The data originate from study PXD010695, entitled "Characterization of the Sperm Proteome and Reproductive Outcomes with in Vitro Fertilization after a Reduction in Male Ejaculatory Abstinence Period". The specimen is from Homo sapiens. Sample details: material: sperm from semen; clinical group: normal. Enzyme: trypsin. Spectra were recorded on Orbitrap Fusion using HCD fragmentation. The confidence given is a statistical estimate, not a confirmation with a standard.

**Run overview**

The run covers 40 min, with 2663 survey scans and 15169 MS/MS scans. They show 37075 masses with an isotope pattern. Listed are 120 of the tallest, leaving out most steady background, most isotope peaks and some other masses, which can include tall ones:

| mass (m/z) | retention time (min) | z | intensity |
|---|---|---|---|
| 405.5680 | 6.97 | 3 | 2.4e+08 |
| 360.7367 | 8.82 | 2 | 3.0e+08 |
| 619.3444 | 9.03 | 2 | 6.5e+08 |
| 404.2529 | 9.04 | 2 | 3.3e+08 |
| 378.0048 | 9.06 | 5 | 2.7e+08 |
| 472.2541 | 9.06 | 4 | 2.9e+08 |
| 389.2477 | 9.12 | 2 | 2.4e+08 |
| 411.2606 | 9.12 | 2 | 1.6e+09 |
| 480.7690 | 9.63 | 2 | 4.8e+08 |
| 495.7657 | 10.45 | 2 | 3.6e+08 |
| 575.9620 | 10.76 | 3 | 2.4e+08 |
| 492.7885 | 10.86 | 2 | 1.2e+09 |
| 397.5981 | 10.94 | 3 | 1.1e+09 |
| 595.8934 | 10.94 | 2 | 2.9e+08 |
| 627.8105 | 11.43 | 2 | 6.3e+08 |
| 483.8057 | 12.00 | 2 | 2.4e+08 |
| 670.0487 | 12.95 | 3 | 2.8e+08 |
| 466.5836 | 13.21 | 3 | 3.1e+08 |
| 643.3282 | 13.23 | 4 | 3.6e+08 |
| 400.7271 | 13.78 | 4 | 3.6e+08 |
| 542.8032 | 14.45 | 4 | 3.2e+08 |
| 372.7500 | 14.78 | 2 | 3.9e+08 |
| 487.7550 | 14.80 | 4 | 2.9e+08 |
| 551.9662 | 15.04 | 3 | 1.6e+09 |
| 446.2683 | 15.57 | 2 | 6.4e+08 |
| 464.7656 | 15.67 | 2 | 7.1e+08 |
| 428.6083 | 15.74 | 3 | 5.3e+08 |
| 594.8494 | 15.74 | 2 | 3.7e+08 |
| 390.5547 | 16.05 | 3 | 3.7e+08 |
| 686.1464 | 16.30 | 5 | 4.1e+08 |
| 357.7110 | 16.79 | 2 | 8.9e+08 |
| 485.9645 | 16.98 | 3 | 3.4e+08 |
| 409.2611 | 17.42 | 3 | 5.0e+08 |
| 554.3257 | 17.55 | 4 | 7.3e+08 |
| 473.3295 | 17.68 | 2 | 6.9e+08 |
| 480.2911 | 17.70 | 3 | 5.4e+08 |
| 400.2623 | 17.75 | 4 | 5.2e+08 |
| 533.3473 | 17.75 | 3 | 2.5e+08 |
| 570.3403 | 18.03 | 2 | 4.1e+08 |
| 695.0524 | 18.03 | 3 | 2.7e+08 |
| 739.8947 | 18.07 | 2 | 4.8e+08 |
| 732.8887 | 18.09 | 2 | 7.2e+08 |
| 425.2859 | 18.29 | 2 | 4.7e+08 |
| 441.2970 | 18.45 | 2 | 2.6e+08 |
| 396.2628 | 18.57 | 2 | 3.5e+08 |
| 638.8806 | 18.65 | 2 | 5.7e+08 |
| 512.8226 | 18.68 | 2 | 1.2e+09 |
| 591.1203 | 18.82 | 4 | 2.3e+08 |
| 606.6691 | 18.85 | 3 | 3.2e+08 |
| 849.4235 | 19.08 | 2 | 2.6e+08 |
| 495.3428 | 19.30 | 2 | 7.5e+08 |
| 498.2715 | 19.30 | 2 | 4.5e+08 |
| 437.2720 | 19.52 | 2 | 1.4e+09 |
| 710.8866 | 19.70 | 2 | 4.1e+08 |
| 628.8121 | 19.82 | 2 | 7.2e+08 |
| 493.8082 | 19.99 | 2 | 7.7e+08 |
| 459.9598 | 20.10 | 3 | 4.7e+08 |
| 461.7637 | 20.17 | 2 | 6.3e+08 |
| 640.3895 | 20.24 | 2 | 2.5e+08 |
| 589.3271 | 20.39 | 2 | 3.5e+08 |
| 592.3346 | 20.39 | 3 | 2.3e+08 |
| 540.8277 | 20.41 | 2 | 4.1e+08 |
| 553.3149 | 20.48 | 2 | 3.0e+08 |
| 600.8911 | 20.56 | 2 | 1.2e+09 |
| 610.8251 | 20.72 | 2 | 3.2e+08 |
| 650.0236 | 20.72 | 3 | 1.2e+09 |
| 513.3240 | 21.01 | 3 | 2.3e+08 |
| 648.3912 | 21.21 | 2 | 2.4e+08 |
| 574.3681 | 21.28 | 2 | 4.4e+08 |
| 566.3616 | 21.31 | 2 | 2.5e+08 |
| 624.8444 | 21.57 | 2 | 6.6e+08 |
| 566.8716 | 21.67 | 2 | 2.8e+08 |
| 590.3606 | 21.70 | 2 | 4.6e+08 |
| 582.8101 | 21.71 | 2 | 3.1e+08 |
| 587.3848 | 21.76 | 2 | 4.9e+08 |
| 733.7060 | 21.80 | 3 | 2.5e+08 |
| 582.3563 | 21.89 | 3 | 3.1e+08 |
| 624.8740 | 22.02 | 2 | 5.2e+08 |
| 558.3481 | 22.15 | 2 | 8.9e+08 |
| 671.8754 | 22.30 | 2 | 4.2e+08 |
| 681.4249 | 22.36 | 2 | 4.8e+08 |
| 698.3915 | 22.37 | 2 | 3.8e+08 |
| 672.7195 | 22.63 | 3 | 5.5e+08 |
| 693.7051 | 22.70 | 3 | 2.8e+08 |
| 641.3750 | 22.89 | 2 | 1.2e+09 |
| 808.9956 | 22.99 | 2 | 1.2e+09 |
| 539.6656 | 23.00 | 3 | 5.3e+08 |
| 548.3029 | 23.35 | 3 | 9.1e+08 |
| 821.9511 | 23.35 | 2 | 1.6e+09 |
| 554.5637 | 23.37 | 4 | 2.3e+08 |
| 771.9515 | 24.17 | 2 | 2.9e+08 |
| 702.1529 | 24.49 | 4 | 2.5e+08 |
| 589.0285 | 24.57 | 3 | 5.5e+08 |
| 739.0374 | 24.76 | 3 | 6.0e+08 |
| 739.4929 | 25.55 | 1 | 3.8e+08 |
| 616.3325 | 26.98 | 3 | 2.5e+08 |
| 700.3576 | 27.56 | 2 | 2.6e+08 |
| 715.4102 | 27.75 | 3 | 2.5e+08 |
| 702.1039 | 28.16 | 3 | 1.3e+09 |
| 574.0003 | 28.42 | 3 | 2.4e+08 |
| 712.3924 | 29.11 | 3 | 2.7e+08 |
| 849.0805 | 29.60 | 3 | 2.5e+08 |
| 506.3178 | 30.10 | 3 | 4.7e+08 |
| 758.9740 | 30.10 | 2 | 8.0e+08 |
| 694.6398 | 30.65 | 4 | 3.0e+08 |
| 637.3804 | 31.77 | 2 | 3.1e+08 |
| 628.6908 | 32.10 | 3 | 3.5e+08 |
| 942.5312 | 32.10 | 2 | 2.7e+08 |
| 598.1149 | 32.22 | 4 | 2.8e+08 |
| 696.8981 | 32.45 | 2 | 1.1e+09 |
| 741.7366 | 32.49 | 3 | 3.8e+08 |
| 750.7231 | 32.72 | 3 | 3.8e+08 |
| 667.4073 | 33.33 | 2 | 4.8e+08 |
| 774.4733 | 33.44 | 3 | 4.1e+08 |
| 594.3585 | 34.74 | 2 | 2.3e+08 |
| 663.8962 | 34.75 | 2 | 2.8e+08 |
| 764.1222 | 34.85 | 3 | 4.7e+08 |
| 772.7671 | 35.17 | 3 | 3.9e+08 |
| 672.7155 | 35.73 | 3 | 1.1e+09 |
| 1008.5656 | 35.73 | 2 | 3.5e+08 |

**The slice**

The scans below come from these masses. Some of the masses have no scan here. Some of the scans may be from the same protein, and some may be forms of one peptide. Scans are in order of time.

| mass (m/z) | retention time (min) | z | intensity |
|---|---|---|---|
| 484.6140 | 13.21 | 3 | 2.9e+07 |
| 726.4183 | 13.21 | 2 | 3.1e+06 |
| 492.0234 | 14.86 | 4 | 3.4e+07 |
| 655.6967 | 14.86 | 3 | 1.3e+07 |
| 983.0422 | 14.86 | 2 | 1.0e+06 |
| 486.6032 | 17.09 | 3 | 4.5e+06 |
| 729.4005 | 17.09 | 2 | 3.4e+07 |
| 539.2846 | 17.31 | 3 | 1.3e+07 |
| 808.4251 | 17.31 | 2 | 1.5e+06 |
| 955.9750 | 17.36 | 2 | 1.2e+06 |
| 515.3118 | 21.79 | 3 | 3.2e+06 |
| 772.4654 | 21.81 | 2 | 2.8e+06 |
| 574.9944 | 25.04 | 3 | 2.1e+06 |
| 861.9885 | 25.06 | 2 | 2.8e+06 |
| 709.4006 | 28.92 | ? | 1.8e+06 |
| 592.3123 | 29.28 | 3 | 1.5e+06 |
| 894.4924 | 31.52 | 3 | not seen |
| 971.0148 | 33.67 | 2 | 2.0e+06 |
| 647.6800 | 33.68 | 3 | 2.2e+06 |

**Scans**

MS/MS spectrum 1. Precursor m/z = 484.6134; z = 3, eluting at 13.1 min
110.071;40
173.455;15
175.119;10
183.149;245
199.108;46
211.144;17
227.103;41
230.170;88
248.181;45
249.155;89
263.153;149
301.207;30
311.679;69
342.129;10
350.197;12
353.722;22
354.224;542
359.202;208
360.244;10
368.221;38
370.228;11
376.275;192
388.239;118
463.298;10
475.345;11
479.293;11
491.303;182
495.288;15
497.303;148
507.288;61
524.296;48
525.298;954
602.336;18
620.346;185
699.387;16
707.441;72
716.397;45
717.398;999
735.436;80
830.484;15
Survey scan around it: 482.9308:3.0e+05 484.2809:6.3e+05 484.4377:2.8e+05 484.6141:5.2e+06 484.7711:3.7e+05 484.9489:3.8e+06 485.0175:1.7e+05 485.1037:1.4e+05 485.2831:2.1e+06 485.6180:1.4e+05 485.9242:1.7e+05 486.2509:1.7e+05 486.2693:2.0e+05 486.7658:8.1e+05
Candidate peptides:
* (+229.16)-ASHPIPEDK(+229.16), 99%
From: Coiled-coil domain-containing protein 136 (CCDC136, Q96JN2)
Assigned peaks:
mz,ion
717.40,y4
525.30,b3
183.15,int. PI-CO
359.20,y4++
376.28,y1
620.35,y3
491.30,y2
263.15,b3++
497.30,a3
388.24,b2
230.17,intact tag
735.44,b5
707.44,a5
311.68,b4++
507.29,b3-H2O
199.11,int. PE-CO
227.10,int. PE
110.07,imm(H)
368.22,b5++
301.21,b1
602.34,y3-H2O
211.14,int. PI
699.39,y4-H2O
830.48,y5
350.20,y4-H2O++
370.23,b2-H2O
342.13,int. PED
360.24,a2

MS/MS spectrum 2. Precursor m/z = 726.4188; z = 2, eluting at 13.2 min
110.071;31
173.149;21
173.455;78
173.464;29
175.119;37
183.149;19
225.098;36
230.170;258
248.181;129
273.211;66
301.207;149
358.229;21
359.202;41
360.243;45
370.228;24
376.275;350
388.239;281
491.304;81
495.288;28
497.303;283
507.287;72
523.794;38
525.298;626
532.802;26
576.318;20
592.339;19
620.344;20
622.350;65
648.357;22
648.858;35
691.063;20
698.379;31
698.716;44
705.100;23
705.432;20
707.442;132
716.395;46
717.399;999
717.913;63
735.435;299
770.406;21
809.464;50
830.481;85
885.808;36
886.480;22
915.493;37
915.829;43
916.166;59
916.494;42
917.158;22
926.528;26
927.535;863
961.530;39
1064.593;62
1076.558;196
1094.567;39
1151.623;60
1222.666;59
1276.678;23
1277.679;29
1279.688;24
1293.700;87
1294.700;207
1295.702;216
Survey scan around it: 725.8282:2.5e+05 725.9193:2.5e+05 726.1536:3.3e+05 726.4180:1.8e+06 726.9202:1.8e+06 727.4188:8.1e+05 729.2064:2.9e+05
Same neutral mass as scan 1, in a different charge state and at about the same time. Recurring here: that scan's b3, b5, y1, y2, y3, y4, y4++ and y5.
Candidate peptides:
* (+229.16)-ASHPIPEDK(+229.16), 99%
From: Coiled-coil domain-containing protein 136 (CCDC136, Q96JN2)
Assigned peaks:
mz,ion
717.40,y4
927.54,y6
525.30,b3
376.28,y1
735.44,b5
497.30,a3
388.24,b2
230.17,intact tag
1076.56,b8
301.21,b1
707.44,a5
830.48,y5
491.30,y2
507.29,b3-H2O
273.21,a1
622.35,b4
1064.59,y7
1151.62,y8
360.24,a2
359.20,y4++
961.53,b7
523.79,y7-H2O++
225.10,int. SH
110.07,imm(H)
532.80,y7++
370.23,b2-H2O
620.34,y3
576.32,y8++

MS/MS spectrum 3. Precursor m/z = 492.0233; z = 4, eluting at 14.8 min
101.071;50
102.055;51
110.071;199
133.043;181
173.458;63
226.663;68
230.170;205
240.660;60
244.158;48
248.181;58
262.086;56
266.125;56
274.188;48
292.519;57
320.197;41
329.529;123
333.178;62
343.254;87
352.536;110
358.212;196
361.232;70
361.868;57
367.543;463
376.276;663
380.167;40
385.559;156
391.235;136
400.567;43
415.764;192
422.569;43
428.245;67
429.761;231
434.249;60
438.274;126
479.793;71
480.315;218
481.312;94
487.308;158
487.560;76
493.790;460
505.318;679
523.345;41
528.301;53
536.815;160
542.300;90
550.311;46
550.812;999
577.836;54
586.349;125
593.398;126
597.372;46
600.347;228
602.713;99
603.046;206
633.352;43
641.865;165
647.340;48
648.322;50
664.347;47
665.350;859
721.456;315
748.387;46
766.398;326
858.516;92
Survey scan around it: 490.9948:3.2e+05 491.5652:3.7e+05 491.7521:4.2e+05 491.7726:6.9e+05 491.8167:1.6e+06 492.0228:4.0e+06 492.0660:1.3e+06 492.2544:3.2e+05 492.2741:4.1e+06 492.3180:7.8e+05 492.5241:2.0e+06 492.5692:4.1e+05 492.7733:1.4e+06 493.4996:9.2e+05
Candidate peptides:
* (+229.16)-LHLQHQNVTC(+57.02)EK(+229.16), 99%
From: Coiled-coil domain-containing protein 136 (CCDC136, Q96JN2)
Assigned peaks:
mz,ion
550.81,b7++
665.35,y3
505.32,y2
376.28,y1
367.54,b7+++
493.79,b6++
766.40,y4
721.46,b4
429.76,b5++
600.35,b8++
480.32,b2
230.17,intact tag
110.07,imm(H)
133.04,imm(C(cam))
641.87,b9-H2O++
487.31,y2-H2O
593.40,b3
329.53,b6+++
858.52,b5
542.30,b7-NH3++
343.25,b1
361.23,b4++
333.18,y3++
240.66,b2++
434.25,b9+++
266.13,int. QH
262.09,int. TC(+57.02)
102.06,imm(E)
648.32,y3-NH3
101.07,imm(Q)
647.34,y3-H2O
244.16,y2-H2O++
748.39,y4-H2O
400.57,b8+++
380.17,int. HQN

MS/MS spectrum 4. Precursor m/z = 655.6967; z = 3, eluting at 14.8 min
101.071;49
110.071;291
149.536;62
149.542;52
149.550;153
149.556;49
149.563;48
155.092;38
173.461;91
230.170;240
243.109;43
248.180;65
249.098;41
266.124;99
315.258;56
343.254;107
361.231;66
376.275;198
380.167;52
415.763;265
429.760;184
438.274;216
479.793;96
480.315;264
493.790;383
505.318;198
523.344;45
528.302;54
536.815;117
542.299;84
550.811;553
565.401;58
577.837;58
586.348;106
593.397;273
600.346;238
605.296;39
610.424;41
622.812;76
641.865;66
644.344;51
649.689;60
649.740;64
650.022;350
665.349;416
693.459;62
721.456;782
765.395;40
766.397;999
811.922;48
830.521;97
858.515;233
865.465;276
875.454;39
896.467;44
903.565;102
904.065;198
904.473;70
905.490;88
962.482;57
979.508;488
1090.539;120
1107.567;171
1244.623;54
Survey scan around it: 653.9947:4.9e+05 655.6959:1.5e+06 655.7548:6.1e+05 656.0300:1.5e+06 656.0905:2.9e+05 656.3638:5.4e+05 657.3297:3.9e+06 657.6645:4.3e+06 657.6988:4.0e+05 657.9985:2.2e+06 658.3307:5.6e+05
Same neutral mass as scan 3, in a different charge state and at about the same time. Shared peaks include that scan's b5++, b6++, b7++, b8++, y1, y2, y3 and y4.
Candidate peptides:
* (+229.16)-LHLQHQNVTC(+57.02)EK(+229.16), 99%
From: Coiled-coil domain-containing protein 136 (CCDC136, Q96JN2)
Assigned peaks:
mz,ion
766.40,y4
721.46,b4
550.81,b7++
979.51,y6
665.35,y3
493.79,b6++
650.02,precursor-NH3+++
110.07,imm(H)
865.47,y5
593.40,b3
480.32,b2
230.17,intact tag
600.35,b8++
858.52,b5
505.32,y2
376.28,y1
429.76,b5++
1107.57,y7
1090.54,y7-NH3
343.25,b1
266.12,int. QH
830.52,a5
542.30,b7-NH3++
622.81,y8++
641.87,b9-H2O++
361.23,b4++
693.46,a4
649.69,precursor-H2O+++
565.40,a3
962.48,y6-NH3
315.26,a1
1244.62,y8
380.17,int. HQN
101.07,imm(Q)
811.92,y11++
243.11,int. QN

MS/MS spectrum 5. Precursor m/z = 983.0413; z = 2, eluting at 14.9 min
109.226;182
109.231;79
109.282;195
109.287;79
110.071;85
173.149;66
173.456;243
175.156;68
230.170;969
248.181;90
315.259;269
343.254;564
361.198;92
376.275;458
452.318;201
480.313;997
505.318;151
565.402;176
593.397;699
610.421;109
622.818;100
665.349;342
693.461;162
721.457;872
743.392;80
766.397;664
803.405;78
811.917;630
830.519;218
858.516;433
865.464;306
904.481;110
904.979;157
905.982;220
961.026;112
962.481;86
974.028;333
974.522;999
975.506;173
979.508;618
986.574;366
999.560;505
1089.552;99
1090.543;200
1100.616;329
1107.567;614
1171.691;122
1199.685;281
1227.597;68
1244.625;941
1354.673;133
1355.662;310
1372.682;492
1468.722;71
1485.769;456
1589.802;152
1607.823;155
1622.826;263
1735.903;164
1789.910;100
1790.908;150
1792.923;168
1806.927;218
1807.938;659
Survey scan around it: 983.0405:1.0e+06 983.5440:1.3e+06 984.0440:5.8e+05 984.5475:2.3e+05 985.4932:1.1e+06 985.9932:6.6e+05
Same neutral mass as scan 4, at another charge and at about the same time. Shared peaks include scan 4's y3, y4, y5, y6, y7, y8, y8++ and y11++.
Candidate peptides:
* (+229.16)-LHLQHQNVTC(+57.02)EK(+229.16), 99%
From: Coiled-coil domain-containing protein 136 (CCDC136, Q96JN2)
Assigned peaks:
mz,ion
974.52,precursor-NH3++
480.31,b2
230.17,intact tag
1244.63,y8
721.46,b4
593.40,b3
766.40,y4
811.92,y11++
979.51,y6
1107.57,y7
343.25,b1
1372.68,y9
376.28,y1
1485.77,y10
858.52,b5
986.57,b6
665.35,y3
974.03,precursor-H2O++
1100.62,b7
1355.66,y9-NH3
865.46,y5
1199.69,b8
315.26,a1
1622.83,y11
830.52,a5
452.32,a2
1090.54,y7-NH3
565.40,a3
693.46,a4
1589.80,b11
505.32,y2
1354.67,y9-H2O
1171.69,a8
622.82,y8++
1089.55,y7-H2O
962.48,y6-NH3
110.07,imm(H)
743.39,y10++
803.41,y11-NH3++
1227.60,y8-NH3

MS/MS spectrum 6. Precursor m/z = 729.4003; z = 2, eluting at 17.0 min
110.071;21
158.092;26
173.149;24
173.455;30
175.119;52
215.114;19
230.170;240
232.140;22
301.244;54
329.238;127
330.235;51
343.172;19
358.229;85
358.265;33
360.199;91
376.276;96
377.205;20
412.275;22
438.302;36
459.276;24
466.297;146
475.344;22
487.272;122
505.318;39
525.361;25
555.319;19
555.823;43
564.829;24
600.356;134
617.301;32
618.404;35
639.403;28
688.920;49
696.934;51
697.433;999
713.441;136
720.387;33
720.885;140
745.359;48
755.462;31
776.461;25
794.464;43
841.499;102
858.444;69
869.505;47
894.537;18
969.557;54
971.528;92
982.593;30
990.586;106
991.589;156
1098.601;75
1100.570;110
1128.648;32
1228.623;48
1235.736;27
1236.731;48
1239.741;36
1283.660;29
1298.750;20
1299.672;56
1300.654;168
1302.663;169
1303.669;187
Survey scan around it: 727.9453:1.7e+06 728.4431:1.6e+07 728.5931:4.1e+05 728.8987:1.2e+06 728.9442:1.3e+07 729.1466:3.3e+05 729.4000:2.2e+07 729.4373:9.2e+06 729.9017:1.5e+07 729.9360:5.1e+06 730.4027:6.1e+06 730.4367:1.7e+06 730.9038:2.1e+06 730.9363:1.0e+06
Candidate peptides:
* (+229.16)-QELLQQEQGR, 99%
From: Coiled-coil domain-containing protein 136 (CCDC136, Q96JN2)
Assigned peaks:
mz,ion
230.17,intact tag
720.89,precursor-NH3++
713.44,b4
600.36,b3
487.27,b2
1100.57,y9
841.50,b5
971.53,y8
360.20,y3
358.23,b1
1098.60,b7
858.44,y7
969.56,b6
175.12,y1
330.24,a1
745.36,y6
617.30,y5
158.09,y1-NH3
459.28,a2
232.14,y2
343.17,y3-NH3
215.11,y2-NH3

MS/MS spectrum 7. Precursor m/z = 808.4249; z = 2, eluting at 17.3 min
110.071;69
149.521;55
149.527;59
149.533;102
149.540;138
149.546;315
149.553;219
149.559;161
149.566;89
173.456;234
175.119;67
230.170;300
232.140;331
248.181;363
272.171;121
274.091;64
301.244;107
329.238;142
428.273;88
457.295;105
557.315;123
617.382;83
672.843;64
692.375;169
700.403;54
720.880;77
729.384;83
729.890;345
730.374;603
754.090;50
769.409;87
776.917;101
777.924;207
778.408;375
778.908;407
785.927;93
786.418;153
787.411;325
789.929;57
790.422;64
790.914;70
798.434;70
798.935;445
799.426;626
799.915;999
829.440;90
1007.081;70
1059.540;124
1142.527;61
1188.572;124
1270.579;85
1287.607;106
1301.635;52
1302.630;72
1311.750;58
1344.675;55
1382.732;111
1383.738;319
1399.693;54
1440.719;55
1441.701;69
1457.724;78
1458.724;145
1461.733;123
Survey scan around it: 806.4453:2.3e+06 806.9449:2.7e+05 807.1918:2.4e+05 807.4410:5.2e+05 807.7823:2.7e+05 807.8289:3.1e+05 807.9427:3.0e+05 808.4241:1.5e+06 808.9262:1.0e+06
Candidate peptides:
* (+229.16)-VQGWETEERPR, 99%
From: Peroxiredoxin-4 (PRDX4, Q13162)
Assigned peaks:
mz,ion
799.92,precursor-NH3++
799.43,precursor-H2O++
787.41,y6
230.17,intact tag
329.24,b1
1059.54,b7
1188.57,b8
557.32,y4
272.17,y2
301.24,a1
1287.61,y10
457.30,b2
829.44,b5
428.27,y3
1270.58,y10-NH3
175.12,y1
672.84,b9++
1142.53,y9-NH3
1344.68,b9
700.40,b4

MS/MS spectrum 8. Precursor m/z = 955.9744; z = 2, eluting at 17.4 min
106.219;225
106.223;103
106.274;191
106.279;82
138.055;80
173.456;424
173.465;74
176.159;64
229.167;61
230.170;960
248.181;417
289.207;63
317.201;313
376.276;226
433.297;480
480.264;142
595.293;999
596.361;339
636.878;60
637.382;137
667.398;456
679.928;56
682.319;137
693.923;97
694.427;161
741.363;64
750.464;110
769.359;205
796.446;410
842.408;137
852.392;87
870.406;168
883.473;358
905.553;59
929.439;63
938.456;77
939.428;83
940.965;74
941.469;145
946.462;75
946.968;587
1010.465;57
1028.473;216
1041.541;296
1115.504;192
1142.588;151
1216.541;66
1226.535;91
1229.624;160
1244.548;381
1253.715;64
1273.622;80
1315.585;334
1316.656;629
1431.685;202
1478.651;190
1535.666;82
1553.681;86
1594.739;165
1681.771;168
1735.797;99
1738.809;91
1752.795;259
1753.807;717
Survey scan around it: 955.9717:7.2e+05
Candidate peptides:
* (+229.16)-SYDSSTSASEAYGK(+229.16), 99%
From: Coiled-coil domain-containing protein 136 (CCDC136, Q96JN2)
Assigned peaks:
mz,ion
595.29,b3
230.17,intact tag
1316.66,y11
946.97,precursor-H2O++
433.30,y2
667.40,y4
796.45,y5
1244.55,b10
883.47,y6
596.36,y3
1315.59,b11
317.20,b1
1041.54,y8
376.28,y1
1028.47,b8
769.36,b5
1431.69,y12
1115.50,b9
1478.65,b12
870.41,b6
1594.74,y13
1229.62,y10
1142.59,y9
480.26,b2
842.41,a6
682.32,b4
1226.54,b10-H2O
852.39,b6-H2O
939.43,b7-H2O
1535.67,b13
741.36,a5
289.21,a1
1010.47,b8-H2O

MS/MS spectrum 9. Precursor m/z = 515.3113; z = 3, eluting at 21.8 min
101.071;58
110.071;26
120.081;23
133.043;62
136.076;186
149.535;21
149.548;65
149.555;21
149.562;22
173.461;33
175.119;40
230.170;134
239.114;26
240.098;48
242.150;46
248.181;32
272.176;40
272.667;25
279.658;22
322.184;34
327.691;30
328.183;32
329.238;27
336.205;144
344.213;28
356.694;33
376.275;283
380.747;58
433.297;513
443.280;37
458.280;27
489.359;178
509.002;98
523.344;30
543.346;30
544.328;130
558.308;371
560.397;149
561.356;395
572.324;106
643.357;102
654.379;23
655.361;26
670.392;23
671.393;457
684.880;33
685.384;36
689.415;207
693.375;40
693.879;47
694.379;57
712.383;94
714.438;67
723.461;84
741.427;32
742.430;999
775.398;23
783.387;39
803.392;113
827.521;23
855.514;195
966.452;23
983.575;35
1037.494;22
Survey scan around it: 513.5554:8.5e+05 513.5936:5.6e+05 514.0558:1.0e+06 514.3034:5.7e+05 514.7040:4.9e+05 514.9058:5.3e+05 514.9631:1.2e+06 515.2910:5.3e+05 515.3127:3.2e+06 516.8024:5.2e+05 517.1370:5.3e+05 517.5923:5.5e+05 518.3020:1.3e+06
Candidate peptides:
* (+229.16)-NVDLAIQQGK(+229.16), 99%
From: DmX-like protein 1 (DMXL1, Q9Y485)
Assigned peaks:
mz,ion
742.43,b5
433.30,y2
671.39,b4
561.36,y3
558.31,b3
376.28,y1
689.42,y4
855.51,b6
230.17,intact tag
544.33,y3-NH3
714.44,a5
101.07,imm(Q)
242.15,int. IQ
443.28,b2
983.58,b7
543.35,y3-H2O
344.21,b1
272.67,y3-NH3++
827.52,a6

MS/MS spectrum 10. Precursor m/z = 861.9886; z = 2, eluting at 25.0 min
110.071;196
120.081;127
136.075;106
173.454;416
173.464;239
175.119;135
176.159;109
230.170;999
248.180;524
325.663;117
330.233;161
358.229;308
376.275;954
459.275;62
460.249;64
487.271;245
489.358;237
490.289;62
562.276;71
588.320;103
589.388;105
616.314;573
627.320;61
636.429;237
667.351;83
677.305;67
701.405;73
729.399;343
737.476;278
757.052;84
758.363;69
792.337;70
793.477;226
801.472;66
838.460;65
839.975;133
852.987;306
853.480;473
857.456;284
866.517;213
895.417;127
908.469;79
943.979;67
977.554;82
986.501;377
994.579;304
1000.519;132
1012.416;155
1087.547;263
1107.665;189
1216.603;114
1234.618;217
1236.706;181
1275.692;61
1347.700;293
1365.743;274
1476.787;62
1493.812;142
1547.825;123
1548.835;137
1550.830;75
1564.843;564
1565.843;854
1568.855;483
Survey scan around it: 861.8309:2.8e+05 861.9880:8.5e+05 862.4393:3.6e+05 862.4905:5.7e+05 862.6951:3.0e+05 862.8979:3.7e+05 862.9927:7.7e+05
Candidate peptides:
* (+229.16)-QEEIQETFIK(+229.16), 99%
From: DmX-like protein 1 (DMXL1, Q9Y485)
Assigned peaks:
mz,ion
230.17,intact tag
376.28,y1
616.31,b3
853.48,precursor-NH3++
986.50,b6
729.40,b4
358.23,b1
852.99,precursor-H2O++
994.58,y6
1347.70,b9
857.46,b5
737.48,y4
1365.74,y9
1087.55,b7
487.27,b2
636.43,y3
489.36,y2
1234.62,b8
866.52,y5
1107.67,y7
1236.71,y8
330.23,a1
120.08,imm(F)
1216.60,b8-H2O
588.32,a3
977.55,y6-NH3
701.41,a4
459.28,a2

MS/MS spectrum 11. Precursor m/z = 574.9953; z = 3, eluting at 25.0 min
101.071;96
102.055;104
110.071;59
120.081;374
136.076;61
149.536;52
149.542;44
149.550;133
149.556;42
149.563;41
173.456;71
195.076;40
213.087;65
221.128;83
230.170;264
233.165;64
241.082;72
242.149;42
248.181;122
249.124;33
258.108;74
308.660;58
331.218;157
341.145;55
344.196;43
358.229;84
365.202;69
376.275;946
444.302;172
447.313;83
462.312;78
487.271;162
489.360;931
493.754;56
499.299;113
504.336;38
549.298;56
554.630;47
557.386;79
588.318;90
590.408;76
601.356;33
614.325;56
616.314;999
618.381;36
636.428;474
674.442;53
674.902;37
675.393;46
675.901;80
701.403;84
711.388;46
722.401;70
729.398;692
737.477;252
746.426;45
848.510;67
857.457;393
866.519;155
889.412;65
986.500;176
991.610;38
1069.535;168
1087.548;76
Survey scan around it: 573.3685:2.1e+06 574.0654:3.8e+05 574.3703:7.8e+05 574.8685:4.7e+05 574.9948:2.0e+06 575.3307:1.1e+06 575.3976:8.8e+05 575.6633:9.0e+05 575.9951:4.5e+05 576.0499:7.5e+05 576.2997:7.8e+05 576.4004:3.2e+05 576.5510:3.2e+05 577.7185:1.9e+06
The same neutral mass as scan 10, at another charge and at about the same time. Shared peaks include that scan's b5, b6, b7, y1, y2, y3, y4 and y5.
Candidate peptides:
* (+229.16)-QEEIQETFIK(+229.16), 99%
From: DmX-like protein 1 (DMXL1, Q9Y485)
Assigned peaks:
mz,ion
616.31,b3
376.28,y1
489.36,y2
729.40,b4
636.43,y3
857.46,b5
120.08,imm(F)
230.17,intact tag
737.48,y4
986.50,b6
1069.54,b7-H2O
487.27,b2
866.52,y5
102.06,imm(E)
101.07,imm(Q)
588.32,a3
701.40,a4
358.23,b1
221.13,int. TF-CO
1087.55,b7
258.11,int. QE
848.51,y5-H2O
711.39,b4-H2O
242.15,int. IQ
249.12,int. TF

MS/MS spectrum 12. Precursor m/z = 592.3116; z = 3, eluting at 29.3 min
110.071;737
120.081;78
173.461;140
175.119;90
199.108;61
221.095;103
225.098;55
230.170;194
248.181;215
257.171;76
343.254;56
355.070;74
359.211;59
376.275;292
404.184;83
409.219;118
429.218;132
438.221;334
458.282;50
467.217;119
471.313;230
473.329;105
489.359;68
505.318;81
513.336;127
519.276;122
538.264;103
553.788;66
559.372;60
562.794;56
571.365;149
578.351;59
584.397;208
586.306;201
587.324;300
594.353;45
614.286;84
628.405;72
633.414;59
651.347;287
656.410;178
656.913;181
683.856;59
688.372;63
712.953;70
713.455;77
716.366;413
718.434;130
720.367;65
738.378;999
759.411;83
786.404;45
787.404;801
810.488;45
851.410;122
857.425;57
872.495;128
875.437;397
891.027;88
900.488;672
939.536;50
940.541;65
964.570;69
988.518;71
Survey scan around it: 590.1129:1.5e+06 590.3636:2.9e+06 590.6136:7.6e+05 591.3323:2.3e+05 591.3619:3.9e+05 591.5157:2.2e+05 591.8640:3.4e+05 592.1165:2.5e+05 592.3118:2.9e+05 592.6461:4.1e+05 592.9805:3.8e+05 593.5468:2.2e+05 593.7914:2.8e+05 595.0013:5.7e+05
Candidate peptides:
* (+229.16)-ELDEALHSLEFSR, 99%
From: Coiled-coil domain-containing protein 180 (CCDC180, Q9P1Z9)
Assigned peaks:
mz,ion
738.38,y6
787.40,b5
110.07,imm(H)
900.49,b6
716.37,b4
875.44,y7
438.22,y7++
587.32,b3
651.35,y5
586.31,precursor-H2O+++
230.17,intact tag
429.22,y7-H2O++
872.50,a6
519.28,b7++
409.22,y3
538.26,y4
175.12,y1
759.41,a5
120.08,imm(F)
988.52,y8
553.79,b8-H2O++
720.37,y6-H2O
688.37,a4
359.21,b1
683.86,b10++
857.43,y7-H2O
562.79,b8++
225.10,int. HS

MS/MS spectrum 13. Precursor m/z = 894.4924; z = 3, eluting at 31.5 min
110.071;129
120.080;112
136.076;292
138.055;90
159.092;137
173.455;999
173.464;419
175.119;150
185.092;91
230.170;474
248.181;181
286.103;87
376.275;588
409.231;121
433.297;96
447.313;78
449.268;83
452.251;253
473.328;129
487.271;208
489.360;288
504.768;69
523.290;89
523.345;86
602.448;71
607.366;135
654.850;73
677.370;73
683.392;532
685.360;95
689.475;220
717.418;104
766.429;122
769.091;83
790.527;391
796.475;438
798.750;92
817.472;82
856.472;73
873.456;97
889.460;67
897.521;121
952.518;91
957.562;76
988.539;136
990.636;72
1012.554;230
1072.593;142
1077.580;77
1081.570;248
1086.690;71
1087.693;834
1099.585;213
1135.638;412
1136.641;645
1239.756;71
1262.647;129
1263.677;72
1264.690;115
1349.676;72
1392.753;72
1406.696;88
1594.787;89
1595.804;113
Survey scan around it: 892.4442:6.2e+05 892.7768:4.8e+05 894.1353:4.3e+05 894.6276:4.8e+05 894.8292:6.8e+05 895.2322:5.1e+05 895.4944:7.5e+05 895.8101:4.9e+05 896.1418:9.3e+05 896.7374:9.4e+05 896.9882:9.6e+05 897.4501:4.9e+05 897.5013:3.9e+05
Candidate peptides:
* (+229.16)-QEPVITDSYSGSTPSITSLIK(+229.16), 99%
From: DmX-like protein 1 (DMXL1, Q9Y485)
Assigned peaks:
mz,ion
1087.69,y8
376.28,y1
683.39,b4
230.17,intact tag
796.48,b5
790.53,y5
136.08,imm(Y)
489.36,y2
1081.57,b8-H2O
1012.55,b7
689.48,y4
1099.59,b8
487.27,b2
1262.65,b9
897.52,b6
1595.80,b13 isotope
185.09,int. PS
1594.79,b13
1406.70,b11
1349.68,b10
990.64,y7
602.45,y3

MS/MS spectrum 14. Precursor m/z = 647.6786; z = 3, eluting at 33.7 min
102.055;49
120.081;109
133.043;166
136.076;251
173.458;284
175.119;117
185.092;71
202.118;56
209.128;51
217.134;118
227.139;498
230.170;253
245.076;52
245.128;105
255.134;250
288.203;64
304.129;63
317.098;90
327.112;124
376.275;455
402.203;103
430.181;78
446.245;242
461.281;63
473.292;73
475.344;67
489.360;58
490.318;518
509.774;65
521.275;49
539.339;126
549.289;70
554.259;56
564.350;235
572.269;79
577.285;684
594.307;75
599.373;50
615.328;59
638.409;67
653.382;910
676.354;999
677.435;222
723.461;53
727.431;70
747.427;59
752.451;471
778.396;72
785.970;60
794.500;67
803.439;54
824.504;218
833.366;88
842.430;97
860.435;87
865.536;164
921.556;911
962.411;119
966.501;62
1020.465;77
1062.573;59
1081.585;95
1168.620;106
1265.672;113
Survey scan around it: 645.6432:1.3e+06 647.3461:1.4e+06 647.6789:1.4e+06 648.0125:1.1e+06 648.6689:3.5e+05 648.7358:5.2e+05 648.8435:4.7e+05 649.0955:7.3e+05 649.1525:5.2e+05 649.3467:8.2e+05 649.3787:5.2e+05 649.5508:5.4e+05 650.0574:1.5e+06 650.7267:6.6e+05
Candidate peptides:
* (+229.16)-SEMVPSC(+57.02)PFIYIIR, 99%
From: Nuclear pore complex protein Nup85 (NUP85, Q9BW27)
Assigned peaks:
mz,ion
676.35,b4
921.56,y7
577.29,b3
230.17,intact tag
136.08,imm(Y)
446.25,b2
564.35,y4
677.44,y5
824.50,y6
133.04,imm(C(cam))
217.13,int. PF-CO
175.12,y1
1265.67,y10
120.08,imm(F)
1168.62,y9
245.13,int. PF
842.43,b6-H2O
1081.59,y8
860.44,b6
1020.47,b7
185.09,int. PS
549.29,a3
288.20,y2
461.28,y7++
102.06,imm(E)
521.28,int. PFIY

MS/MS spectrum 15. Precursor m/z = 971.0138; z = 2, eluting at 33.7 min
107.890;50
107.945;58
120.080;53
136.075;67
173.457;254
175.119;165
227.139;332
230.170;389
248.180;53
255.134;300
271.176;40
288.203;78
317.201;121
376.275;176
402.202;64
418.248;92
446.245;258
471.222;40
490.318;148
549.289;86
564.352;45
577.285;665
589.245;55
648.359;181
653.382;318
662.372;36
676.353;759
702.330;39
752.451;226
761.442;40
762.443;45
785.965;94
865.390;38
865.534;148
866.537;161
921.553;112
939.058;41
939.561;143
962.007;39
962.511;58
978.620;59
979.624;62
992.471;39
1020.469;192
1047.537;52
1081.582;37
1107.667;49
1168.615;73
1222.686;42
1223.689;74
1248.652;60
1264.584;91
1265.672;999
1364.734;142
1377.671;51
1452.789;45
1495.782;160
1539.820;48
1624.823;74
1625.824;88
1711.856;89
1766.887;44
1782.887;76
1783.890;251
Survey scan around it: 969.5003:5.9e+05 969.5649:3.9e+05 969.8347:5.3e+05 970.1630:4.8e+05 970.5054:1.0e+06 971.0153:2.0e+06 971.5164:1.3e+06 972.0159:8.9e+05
Same neutral mass as scan 14, at another charge and at about the same time. Shared peaks include scan 14's b7, y1, y2, y4, y7, y8, y9 and y10.
Candidate peptides:
* (+229.16)-SEMVPSC(+57.02)PFIYIIR, 99%
From: Nuclear pore complex protein Nup85 (NUP85, Q9BW27)
Assigned peaks:
mz,ion
1265.67,y10
676.35,b4
577.29,b3
230.17,intact tag
446.25,b2
1020.47,b7
648.36,a4
175.12,y1
1495.78,y12
1364.73,y11
317.20,b1
921.55,y7
418.25,a2
1264.58,b9
1625.82,y13 isotope
549.29,a3
288.20,y2
1624.82,y13
1168.62,y9
136.08,imm(Y)
1248.65,y10-NH3
962.51,precursor-NH3++
589.25,int. PSC(+57.02)PF
120.08,imm(F)
1377.67,b10
564.35,y4
1766.89,b13
271.18,y2-NH3
702.33,int. PSC(+57.02)PFI
992.47,a7
962.01,precursor-H2O++
1081.58,y8

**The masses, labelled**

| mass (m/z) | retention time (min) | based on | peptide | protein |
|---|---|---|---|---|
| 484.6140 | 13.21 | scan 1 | (+229.16)-ASHPIPEDK(+229.16) | CCDC136 |
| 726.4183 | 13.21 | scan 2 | (+229.16)-ASHPIPEDK(+229.16) | CCDC136 |
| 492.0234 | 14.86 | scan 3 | (+229.16)-LHLQHQNVTC(+57.02)EK(+229.16) | CCDC136 |
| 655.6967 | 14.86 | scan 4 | (+229.16)-LHLQHQNVTC(+57.02)EK(+229.16) | CCDC136 |
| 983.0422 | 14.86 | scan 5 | (+229.16)-LHLQHQNVTC(+57.02)EK(+229.16) | CCDC136 |
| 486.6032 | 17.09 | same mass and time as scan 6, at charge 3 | (+229.16)-QELLQQEQGR | CCDC136 |
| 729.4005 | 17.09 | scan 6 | (+229.16)-QELLQQEQGR | CCDC136 |
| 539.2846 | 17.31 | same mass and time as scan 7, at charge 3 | (+229.16)-VQGWETEERPR | PRDX4 |
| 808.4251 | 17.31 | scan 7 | (+229.16)-VQGWETEERPR | PRDX4 |
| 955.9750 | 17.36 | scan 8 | (+229.16)-SYDSSTSASEAYGK(+229.16) | CCDC136 |
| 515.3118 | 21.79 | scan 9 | (+229.16)-NVDLAIQQGK(+229.16) | DMXL1 |
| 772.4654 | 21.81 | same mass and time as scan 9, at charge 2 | (+229.16)-NVDLAIQQGK(+229.16) | DMXL1 |
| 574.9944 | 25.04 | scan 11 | (+229.16)-QEEIQETFIK(+229.16) | DMXL1 |
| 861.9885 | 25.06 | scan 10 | (+229.16)-QEEIQETFIK(+229.16) | DMXL1 |
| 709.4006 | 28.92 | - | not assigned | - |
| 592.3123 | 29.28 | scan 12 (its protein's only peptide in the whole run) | (+229.16)-ELDEALHSLEFSR | CCDC180 (rests on one peptide) |
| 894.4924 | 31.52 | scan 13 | (+229.16)-QEPVITDSYSGSTPSITSLIK(+229.16) | DMXL1 |
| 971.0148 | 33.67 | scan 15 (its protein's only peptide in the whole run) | (+229.16)-SEMVPSC(+57.02)PFIYIIR | NUP85 (rests on one peptide) |
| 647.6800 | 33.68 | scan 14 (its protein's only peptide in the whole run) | (+229.16)-SEMVPSC(+57.02)PFIYIIR | NUP85 (rests on one peptide) |

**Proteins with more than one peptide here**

- Scans 1, 2, 3, 4, 5, 6 and 8: 4 peptides of Coiled-coil domain-containing protein 136 (CCDC136, Q96JN2). These scans cover residues 425-436, 521-529, 699-708 and 789-802 of its 1154 residues.
- Scans 9, 10, 11 and 13: 3 peptides of DmX-like protein 1 (DMXL1, Q9Y485). These scans cover residues 554-563, 1247-1267 and 2601-2610 of its 3027 residues.